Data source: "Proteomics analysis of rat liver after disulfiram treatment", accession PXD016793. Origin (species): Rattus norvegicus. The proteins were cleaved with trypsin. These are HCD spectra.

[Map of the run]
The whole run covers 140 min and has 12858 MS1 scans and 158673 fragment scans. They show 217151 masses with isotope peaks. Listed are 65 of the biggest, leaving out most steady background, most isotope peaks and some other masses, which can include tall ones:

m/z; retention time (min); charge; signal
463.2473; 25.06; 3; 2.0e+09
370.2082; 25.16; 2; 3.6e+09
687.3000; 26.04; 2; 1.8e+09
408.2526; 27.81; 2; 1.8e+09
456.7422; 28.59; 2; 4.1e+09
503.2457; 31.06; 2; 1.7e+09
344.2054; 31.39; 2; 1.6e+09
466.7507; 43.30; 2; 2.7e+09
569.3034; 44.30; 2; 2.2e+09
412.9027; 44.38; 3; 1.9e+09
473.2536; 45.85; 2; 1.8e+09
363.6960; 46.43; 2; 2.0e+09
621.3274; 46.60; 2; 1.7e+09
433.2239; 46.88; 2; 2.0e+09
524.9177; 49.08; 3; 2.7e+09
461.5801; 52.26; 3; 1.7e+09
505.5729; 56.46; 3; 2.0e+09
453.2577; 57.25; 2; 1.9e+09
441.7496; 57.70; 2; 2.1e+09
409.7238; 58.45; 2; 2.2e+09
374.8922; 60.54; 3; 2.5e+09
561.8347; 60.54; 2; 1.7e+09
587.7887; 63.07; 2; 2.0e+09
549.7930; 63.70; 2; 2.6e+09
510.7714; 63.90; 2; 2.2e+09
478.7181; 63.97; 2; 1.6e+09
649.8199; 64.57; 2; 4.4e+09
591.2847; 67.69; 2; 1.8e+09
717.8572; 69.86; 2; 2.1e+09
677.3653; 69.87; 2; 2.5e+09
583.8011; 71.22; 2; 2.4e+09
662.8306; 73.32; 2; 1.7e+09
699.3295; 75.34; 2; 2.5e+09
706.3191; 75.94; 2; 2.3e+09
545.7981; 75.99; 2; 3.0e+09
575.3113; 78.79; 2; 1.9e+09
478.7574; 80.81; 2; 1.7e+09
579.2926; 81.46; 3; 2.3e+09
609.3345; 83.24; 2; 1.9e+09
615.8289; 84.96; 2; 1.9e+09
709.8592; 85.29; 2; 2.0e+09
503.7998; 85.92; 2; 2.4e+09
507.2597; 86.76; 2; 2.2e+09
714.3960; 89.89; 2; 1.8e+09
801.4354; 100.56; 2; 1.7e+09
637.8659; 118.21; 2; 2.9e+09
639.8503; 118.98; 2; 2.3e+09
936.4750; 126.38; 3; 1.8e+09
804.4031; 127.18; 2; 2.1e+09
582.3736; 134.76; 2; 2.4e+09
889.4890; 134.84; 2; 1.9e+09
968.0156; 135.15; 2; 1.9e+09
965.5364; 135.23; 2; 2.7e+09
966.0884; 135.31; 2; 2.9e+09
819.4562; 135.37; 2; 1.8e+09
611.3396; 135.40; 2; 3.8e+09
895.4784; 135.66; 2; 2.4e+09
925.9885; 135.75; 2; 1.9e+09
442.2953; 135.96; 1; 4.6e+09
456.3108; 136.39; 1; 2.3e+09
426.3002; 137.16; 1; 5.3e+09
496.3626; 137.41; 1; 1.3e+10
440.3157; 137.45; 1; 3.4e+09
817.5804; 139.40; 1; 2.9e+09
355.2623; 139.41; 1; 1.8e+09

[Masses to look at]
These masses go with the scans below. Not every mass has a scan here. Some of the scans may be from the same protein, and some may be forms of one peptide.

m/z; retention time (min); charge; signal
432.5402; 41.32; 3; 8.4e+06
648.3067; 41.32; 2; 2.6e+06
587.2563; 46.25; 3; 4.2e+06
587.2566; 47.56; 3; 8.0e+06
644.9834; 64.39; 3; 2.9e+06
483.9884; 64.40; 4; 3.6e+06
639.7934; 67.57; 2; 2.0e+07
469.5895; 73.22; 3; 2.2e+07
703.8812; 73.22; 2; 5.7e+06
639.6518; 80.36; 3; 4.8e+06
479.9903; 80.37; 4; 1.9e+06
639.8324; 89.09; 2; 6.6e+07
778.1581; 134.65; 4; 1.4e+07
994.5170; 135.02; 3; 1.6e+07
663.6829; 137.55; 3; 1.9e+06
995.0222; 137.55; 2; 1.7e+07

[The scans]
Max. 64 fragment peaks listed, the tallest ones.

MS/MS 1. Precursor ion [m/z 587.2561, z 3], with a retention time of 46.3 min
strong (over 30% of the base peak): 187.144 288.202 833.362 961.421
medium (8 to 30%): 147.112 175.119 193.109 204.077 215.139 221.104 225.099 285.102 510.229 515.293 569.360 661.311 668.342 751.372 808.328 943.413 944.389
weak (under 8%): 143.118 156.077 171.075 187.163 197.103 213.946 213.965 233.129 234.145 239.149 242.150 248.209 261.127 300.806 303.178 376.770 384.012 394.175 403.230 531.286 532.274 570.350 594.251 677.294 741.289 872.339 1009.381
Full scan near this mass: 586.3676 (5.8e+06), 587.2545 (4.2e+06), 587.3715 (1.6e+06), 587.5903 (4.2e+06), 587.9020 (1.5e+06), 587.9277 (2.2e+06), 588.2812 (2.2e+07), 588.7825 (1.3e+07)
Matched peaks: y(1) 147.11; a(2) 197.10; b(2) 225.10; y(2) 234.15; y(3) 394.18; b(5) 510.23; y(5) 594.25; y(6)-CH4SO 677.29; y(6) 741.29; b(7) 751.37; y(7)-CH4SO 808.33; y(8) 1009.38
Putative IDs:
#1 HSVGELQHMM(+15.99)AEC(+57.02)SK, probability 85%
#2 something unlisted, probability 15%
From: Carnitine O-palmitoyltransferase 2, mitochondrial (Cpt2, P18886)

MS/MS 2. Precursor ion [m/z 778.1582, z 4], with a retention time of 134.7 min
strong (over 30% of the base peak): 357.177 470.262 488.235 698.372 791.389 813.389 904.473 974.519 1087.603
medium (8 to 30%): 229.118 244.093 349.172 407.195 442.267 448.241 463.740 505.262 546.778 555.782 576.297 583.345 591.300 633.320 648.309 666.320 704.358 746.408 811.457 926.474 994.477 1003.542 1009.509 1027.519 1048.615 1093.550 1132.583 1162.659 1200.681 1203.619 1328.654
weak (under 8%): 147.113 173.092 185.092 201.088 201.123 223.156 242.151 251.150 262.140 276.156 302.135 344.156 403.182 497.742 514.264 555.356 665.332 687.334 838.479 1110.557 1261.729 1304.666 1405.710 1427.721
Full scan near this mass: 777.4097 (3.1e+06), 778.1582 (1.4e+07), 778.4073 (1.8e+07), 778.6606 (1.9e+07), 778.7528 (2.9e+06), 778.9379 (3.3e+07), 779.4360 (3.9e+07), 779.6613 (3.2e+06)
Matched peaks: y(1) 147.11; b(8) 2+ 497.74; b(5) 633.32; y(7) 838.48; b(8) 994.48; y(9) 1048.62; b(9) 1093.55; y(10) 1162.66; y(11) 1261.73
Putative IDs:
#1 KGHFYVFDVLDQDGNIVNPLEIQAHLK, probability 90%
From: Carnitine O-palmitoyltransferase 2, mitochondrial (Cpt2, P18886)
Apparently also in the isolation window: LDQLIYIPLPDEK/2 at m/z 778.93, with b(2) 229.12; y(2) 276.16; b(3) 357.18; b(4) 470.26; y(4) 488.24; b(5) 583.35; y(6) 698.37; b(6) 746.41; y(7) 811.46; y(8) 974.52; y(9) 1087.60; y(10) 1200.68

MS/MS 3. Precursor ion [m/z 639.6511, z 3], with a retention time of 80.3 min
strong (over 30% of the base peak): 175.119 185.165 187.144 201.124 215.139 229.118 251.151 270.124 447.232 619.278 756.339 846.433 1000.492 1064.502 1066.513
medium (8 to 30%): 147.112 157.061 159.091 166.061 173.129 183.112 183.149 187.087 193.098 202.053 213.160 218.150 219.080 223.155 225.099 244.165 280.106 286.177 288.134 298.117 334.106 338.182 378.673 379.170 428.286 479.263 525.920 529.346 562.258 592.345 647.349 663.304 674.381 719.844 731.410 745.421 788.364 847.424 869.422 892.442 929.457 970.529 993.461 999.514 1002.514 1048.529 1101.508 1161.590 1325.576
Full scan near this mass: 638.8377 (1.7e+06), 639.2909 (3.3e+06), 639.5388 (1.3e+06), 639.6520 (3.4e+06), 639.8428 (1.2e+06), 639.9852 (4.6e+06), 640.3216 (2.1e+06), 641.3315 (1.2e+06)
Matched peaks: y(1) 175.12; a(2) 201.12; b(2) 229.12; internal HLS 338.18; y(7) 2+ 378.67; y(4) 447.23; b(4) 479.26; y(14) 3+ 525.92; y(5) 562.26; b(5) 592.35; y(6) 619.28; y(12) 2+ 663.30; y(13) 2+ 719.84; y(7) 756.34; y(8) 869.42; b(9) 1048.53; y(10) 1101.51
Putative IDs:
#1 DLIHLSHTMLHGDGTNR, probability 99%
From: Carnitine O-palmitoyltransferase 2, mitochondrial (Cpt2, P18886)

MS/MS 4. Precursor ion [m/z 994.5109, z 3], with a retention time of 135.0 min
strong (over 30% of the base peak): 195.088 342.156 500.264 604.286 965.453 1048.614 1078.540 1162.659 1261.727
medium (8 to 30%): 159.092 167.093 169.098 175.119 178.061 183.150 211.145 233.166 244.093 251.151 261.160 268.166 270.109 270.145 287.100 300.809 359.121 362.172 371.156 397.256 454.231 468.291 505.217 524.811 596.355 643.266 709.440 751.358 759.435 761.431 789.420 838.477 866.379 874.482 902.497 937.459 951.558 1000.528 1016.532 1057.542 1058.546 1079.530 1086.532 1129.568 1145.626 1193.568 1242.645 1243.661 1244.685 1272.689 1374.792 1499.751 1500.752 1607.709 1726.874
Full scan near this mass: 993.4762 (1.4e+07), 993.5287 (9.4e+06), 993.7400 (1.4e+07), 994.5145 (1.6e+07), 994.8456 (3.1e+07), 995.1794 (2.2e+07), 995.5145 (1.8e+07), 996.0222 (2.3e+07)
Relative to scan 2, the neutral mass is about 128.09 Da lighter. Recurring here: that scan's y(7), y(9), y(10) and y(11). Moved by the same mass: scan 2's b(5) to 505.22 (b(4) here), b(8) to 866.38 (b(7) here), b(9) to 965.45 (b(8) here).
Matched peaks: a(2) 167.09; internal PL-CO 183.15; b(2) 195.09; internal PL 211.15; internal DQ 244.09; internal HL 251.15; internal DGN 287.10; b(3) 342.16; internal DQD 359.12; internal VFD 362.17; y(3) 397.26; internal NPLE 454.23; y(4) 468.29; b(4) 505.22; y(9) 2+ 524.81; y(5) 596.36; b(5) 604.29; y(6) 709.44; b(6) 751.36; y(7) 838.48; b(7) 866.38; a(8) 937.46; y(8) 951.56; b(8) 965.45; y(18)-NH3 2+ 1000.53; y(9) 1048.61; b(9) 1078.54; y(10)-NH3 1145.63; y(10) 1162.66; b(10) 1193.57; y(11)-NH3 1244.69; y(11) 1261.73; y(12) 1374.79; b(14) 1607.71
Putative IDs:
#1 GHFYVFDVLDQDGNIVNPLEIQAHLK, probability 99%
From: Carnitine O-palmitoyltransferase 2, mitochondrial (Cpt2, P18886)

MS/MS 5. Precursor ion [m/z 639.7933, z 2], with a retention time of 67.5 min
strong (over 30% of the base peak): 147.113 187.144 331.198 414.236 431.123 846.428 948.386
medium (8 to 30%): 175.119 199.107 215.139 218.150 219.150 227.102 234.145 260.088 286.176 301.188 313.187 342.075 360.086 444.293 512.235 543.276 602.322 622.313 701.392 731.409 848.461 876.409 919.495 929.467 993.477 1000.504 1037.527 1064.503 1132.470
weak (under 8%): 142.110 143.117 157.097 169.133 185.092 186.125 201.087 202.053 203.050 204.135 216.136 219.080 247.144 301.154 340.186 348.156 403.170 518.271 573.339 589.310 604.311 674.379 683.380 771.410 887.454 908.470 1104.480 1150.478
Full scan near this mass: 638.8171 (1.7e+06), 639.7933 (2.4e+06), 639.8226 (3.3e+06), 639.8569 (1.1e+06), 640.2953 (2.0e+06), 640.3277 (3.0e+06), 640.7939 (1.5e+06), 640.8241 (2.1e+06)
Matched peaks: y(1) 147.11; internal PS-CO 157.10; internal PS 185.09; internal EA 201.09; a(2) 203.05; y(2)-H2O 216.14; internal FV-CO 219.15; y(2) 234.15; internal FV 247.14; y(3)-H2O 313.19; y(3) 331.20; b(3)-H2O 342.08; internal EAF 348.16; b(3) 360.09; b(4) 431.12; internal FVRD 518.27; y(5) 602.32; y(6)-H2O 683.38; y(6) 701.39; y(7) 848.46; y(8) 919.50; b(8) 948.39; a(10) 1104.48; b(10) 1132.47
Putative IDs:
#1 C(+39.99)SEAFVRDPSK, probability 70%
#2 something unlisted, probability 30%
From: Carnitine O-palmitoyltransferase 2, mitochondrial (Cpt2, P18886), if the peptide is right

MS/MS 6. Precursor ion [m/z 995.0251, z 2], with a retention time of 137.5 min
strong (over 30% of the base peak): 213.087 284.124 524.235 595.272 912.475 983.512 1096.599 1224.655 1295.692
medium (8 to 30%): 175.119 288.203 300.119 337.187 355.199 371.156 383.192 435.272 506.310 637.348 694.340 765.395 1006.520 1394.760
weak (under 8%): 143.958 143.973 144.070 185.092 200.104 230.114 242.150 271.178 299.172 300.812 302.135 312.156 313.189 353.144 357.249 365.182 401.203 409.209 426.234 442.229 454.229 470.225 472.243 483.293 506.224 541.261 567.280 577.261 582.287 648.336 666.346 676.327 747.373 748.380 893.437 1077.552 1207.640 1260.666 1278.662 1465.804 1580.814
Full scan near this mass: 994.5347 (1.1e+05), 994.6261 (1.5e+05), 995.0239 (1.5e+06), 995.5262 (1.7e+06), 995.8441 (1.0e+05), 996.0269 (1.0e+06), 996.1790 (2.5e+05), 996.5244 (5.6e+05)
Matched peaks: y(1) 175.12; internal SP 185.09; internal AQ 200.10; internal PD 213.09; internal QL 242.15; y(2)-NH3 271.18; internal PDA 284.12; y(2) 288.20; internal VAQ 299.17; internal SPD 300.12; b(3) 312.16; internal AQL 313.19; internal SPDA 371.16; internal PDAV 383.19; b(4) 409.21; y(3) 435.27; internal PDAVA 454.23; b(5)-H2O 506.22; y(4) 506.31; b(5) 524.24; a(6) 567.28; b(6)-H2O 577.26; internal PDAVAQ 582.29; b(6) 595.27; y(5) 637.35; a(7) 666.35; b(7)-H2O 676.33; b(7) 694.34; b(8)-H2O 747.37; y(6)-NH3 748.38; b(9) 893.44; y(7) 912.48; y(8) 983.51; b(10) 1006.52; b(11) 1077.55; y(9) 1096.60; y(10)-NH3 1207.64; y(10) 1224.66; y(11)-NH3 1278.66; y(11) 1295.69; y(12) 1394.76; y(13) 1465.80; y(14) 1580.81
Putative IDs:
#1 (-17.03)-QLSPDAVAQLAFQMAFLR, probability 90%
From: Carnitine O-palmitoyltransferase 2, mitochondrial (Cpt2, P18886)

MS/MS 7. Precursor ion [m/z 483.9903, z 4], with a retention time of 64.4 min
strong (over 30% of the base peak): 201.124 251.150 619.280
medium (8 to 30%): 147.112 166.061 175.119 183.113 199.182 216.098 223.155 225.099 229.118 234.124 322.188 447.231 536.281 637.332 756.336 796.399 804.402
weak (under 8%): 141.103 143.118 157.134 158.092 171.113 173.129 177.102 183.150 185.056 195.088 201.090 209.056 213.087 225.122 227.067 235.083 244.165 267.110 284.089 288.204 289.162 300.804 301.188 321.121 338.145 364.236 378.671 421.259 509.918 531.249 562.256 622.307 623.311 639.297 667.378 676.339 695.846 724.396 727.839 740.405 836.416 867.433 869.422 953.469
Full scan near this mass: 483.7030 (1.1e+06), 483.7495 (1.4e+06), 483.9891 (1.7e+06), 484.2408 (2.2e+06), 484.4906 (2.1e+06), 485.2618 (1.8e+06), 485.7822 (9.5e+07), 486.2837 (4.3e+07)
Against scan 3, the neutral mass is about 16.00 Da heavier. Shared peaks include that scan's b(2), y(1), y(4), y(5), y(6), y(7), y(7) 2+ and y(8). Shifted by that mass, divided by the ion's charge: that scan's y(13) 2+ to 727.84, y(14) 3+ to 531.25.
Matched peaks: y(1)-NH3 158.09; y(1) 175.12; internal HG 195.09; a(2) 201.12; internal TN 216.10; internal IH-CO 223.16; internal SH 225.10; b(2) 229.12; internal IH 251.15; y(2) 289.16; internal LIH 364.24; y(7) 2+ 378.67; y(4) 447.23; y(14) 3+ 531.25; y(5) 562.26; y(6) 619.28; y(13)-CH4SO 2+ 695.85; y(13) 2+ 727.84; y(7) 756.34; y(8) 869.42
Putative IDs:
#1 DLIHLSHTM(+15.99)LHGDGTNR, probability 99%
From: Carnitine O-palmitoyltransferase 2, mitochondrial (Cpt2, P18886)

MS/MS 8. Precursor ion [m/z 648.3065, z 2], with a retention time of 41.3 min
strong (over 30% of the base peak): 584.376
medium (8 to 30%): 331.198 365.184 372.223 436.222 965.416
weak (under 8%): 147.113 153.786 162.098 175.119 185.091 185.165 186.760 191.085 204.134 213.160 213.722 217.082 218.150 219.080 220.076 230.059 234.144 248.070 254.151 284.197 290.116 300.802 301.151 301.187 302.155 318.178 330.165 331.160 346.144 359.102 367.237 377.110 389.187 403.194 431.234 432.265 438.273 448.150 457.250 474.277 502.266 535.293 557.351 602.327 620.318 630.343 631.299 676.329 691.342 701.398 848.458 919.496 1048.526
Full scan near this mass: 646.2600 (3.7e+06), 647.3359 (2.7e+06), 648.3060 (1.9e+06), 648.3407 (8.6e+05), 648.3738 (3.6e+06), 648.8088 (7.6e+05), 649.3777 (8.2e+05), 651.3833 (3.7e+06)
Matched peaks: y(1) 147.11; a(2) 220.08; b(2)-H2O 230.06; y(2) 234.14; b(2) 248.07; y(3) 331.20; b(3)-H2O 359.10; b(3) 377.11; b(4) 448.15; y(5) 602.33; y(6) 701.40; y(7) 848.46; y(8) 919.50; b(8) 965.42; y(9) 1048.53
Putative IDs:
#1 C(+57.02)SEAFVRDPSK, probability 99%
From: Carnitine O-palmitoyltransferase 2, mitochondrial (Cpt2, P18886)

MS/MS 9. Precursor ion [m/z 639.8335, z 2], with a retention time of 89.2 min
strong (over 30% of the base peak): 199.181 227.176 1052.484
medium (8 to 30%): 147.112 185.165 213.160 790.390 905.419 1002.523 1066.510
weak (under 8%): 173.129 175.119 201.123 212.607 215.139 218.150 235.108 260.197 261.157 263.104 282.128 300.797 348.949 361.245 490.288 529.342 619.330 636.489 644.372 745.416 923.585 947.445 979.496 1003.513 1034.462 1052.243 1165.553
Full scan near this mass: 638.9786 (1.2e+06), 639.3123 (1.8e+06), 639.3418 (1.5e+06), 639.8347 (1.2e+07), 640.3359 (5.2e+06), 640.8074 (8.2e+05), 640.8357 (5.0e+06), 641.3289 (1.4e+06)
Matched peaks: y(1) 147.11; a(2) 199.18; internal TL 215.14; b(2) 227.18; internal FD-CO 235.11; y(2) 260.20; internal IF 261.16; internal FD 263.10; y(3) 361.25; y(4) 490.29; y(5) 619.33; y(7) 790.39; y(8) 905.42; y(9)-H2O 1034.46; y(9) 1052.48
Putative IDs:
#1 LIFDGNEETLK, probability 99%
From: Carnitine O-palmitoyltransferase 2, mitochondrial (Cpt2, P18886)

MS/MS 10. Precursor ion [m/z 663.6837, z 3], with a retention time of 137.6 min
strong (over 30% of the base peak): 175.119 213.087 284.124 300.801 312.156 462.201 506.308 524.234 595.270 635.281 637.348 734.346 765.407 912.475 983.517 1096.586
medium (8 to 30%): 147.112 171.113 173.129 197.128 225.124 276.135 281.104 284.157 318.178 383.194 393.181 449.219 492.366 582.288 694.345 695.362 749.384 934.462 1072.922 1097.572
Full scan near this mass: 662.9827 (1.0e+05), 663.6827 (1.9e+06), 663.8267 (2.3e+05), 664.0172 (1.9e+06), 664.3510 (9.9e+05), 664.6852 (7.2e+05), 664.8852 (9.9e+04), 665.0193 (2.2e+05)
Same neutral mass as scan 6, in a different charge state and at about the same time. The peaks in common include that scan's b(6), b(7), y(1), y(4), y(5), y(7), y(8) and y(9).
Matched peaks: internal AV 171.11; y(1) 175.12; a(2) 197.13; internal PD 213.09; b(2) 225.12; internal FQ 276.14; internal PDA 284.12; a(3) 284.16; b(3) 312.16; internal PDAV 383.19; y(4) 506.31; b(5) 524.23; internal PDAVAQ 582.29; b(6) 595.27; y(5) 637.35; b(7) 694.35; y(6) 765.41; y(7) 912.48; y(8) 983.52; y(9) 1096.59
Putative IDs:
#1 (-17.03)-QLSPDAVAQLAFQMAFLR, probability 99%
From: Carnitine O-palmitoyltransferase 2, mitochondrial (Cpt2, P18886)

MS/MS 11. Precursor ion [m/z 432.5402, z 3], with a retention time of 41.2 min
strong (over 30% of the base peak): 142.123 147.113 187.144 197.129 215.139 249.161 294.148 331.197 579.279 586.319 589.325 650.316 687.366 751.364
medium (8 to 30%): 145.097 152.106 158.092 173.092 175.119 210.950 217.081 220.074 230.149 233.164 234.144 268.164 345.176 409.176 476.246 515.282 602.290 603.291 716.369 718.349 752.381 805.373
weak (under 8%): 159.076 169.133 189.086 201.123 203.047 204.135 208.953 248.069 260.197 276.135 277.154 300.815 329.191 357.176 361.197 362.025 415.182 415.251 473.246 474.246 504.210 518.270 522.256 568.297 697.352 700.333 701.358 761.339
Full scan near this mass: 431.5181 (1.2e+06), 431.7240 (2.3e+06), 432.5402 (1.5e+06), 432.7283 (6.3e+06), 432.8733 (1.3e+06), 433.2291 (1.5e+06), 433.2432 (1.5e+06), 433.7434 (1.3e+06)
Same neutral mass as scan 8, in a different charge state and at about the same time. Recurring here: scan 8's b(2), y(1), y(2) and y(3).
Matched peaks: y(1) 147.11; a(2) 220.07; y(2) 234.14; b(2) 248.07; y(3) 331.20
Putative IDs:
#1 C(+57.02)SEAFVRDPSK, probability 90%
From: Carnitine O-palmitoyltransferase 2, mitochondrial (Cpt2, P18886)

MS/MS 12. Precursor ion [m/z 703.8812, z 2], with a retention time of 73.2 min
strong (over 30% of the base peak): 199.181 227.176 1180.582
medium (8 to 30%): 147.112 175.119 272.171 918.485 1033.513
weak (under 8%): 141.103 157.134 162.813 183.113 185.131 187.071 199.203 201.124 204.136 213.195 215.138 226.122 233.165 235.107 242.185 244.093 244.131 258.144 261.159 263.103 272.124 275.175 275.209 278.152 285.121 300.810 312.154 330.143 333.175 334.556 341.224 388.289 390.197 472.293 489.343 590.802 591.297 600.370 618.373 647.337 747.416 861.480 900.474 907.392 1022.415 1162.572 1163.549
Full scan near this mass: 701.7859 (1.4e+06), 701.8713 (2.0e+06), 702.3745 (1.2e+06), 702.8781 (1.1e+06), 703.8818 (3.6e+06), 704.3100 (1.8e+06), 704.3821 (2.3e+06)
Compared with scan 9, the neutral mass is about 128.10 Da heavier. The peaks in common include scan 9's b(2) and y(1). Moved by the same mass: scan 9's y(2) to 388.29 (y(3) here), y(3) to 489.34 (y(4) here), y(4) to 618.37 (y(5) here), y(5) to 747.42 (y(6) here), y(7) to 918.49 (y(8) here).
Matched peaks: y(1) 147.11; a(2) 199.18; internal TL 215.14; b(2) 227.18; internal IF-CO 233.17; internal FD-CO 235.11; internal LK 242.19; internal NE 244.09; internal IF 261.16; internal FD 263.10; y(2) 275.21; y(3) 388.29; y(4) 489.34; y(10) 2+ 590.80; y(5)-H2O 600.37; y(5) 618.37; y(11) 2+ 647.34; y(6) 747.42; y(7) 861.48; y(8)-H2O 900.47; y(8) 918.49; y(9) 1033.51; y(10)-H2O 1162.57; y(10)-NH3 1163.55; y(10) 1180.58
Putative IDs:
#1 LIFDGNEETLKK, probability 99%
From: Carnitine O-palmitoyltransferase 2, mitochondrial (Cpt2, P18886)

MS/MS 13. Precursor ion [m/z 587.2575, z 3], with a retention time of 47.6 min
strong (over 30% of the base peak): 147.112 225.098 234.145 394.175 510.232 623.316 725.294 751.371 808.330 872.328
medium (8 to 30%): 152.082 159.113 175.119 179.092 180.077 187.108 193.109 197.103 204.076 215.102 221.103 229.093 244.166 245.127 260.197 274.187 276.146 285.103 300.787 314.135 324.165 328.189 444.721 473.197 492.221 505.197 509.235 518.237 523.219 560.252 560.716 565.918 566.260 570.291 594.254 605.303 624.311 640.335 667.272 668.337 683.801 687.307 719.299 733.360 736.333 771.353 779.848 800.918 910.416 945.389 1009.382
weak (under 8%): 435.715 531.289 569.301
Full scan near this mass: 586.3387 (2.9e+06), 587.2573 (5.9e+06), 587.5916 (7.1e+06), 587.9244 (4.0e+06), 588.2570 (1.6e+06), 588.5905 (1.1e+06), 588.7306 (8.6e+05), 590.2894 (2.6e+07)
The same precursor as scan 1. A modification may sit on another residue here, which would move the fragments between the two sites. Shared peaks include scan 1's b(2), b(5), b(7), y(1), y(2), y(3), y(5) and y(8).
Matched peaks: y(1) 147.11; internal SV-CO 159.11; internal SV 187.11; a(2) 197.10; b(2) 225.10; y(2) 234.15; internal HM(+15.99) 285.10; b(3) 324.17; y(3) 394.18; b(8)-H2O 2+ 435.72; b(8) 2+ 444.72; y(8)-CH4SO 2+ 473.20; b(5)-H2O 492.22; y(8) 2+ 505.20; b(9)-H2O 2+ 509.24; b(5) 510.23; b(9) 2+ 518.24; y(4) 523.22; y(9)-NH3 2+ 560.72; y(5) 594.25; b(6)-H2O 605.30; b(6) 623.32; b(12) 2+ 683.80; y(6) 725.29; b(7)-H2O 733.36; b(7) 751.37; y(7)-CH4SO 808.33; y(7) 872.33; y(8)-CH4SO 945.39; y(8) 1009.38
Putative IDs:
#1 HSVGELQHM(+15.99)MAEC(+57.02)SK, probability 99%
From: Carnitine O-palmitoyltransferase 2, mitochondrial (Cpt2, P18886)

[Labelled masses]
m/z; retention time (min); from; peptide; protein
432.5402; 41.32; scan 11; C(+57.02)SEAFVRDPSK; Cpt2
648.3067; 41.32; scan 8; C(+57.02)SEAFVRDPSK; Cpt2
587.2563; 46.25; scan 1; HSVGELQHMM(+15.99)AEC(+57.02)SK; Cpt2
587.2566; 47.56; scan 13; HSVGELQHM(+15.99)MAEC(+57.02)SK; Cpt2
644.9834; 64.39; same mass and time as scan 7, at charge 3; DLIHLSHTM(+15.99)LHGDGTNR; Cpt2
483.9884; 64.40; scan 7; DLIHLSHTM(+15.99)LHGDGTNR; Cpt2
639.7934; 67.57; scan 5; C(+39.99)SEAFVRDPSK (uncertain); Cpt2, if the peptide is right
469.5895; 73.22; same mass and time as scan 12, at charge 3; LIFDGNEETLKK; Cpt2
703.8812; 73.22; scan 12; LIFDGNEETLKK; Cpt2
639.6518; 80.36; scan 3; DLIHLSHTMLHGDGTNR; Cpt2
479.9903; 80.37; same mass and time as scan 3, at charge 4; DLIHLSHTMLHGDGTNR; Cpt2
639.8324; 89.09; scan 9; LIFDGNEETLK; Cpt2
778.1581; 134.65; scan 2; KGHFYVFDVLDQDGNIVNPLEIQAHLK; Cpt2
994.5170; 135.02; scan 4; GHFYVFDVLDQDGNIVNPLEIQAHLK; Cpt2
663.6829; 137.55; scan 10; (-17.03)-QLSPDAVAQLAFQMAFLR; Cpt2
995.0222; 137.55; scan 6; (-17.03)-QLSPDAVAQLAFQMAFLR; Cpt2

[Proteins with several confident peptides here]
- Scans 1, 2, 3, 4, 6, 7, 8, 9, 10, 11, 12 and 13: 8 peptides of Carnitine O-palmitoyltransferase 2, mitochondrial (Cpt2, P18886). These scans cover residues 248-274, 306-317, 334-350, 460-477 and 512-537 of its 658 residues. Scan 5 may belong here too.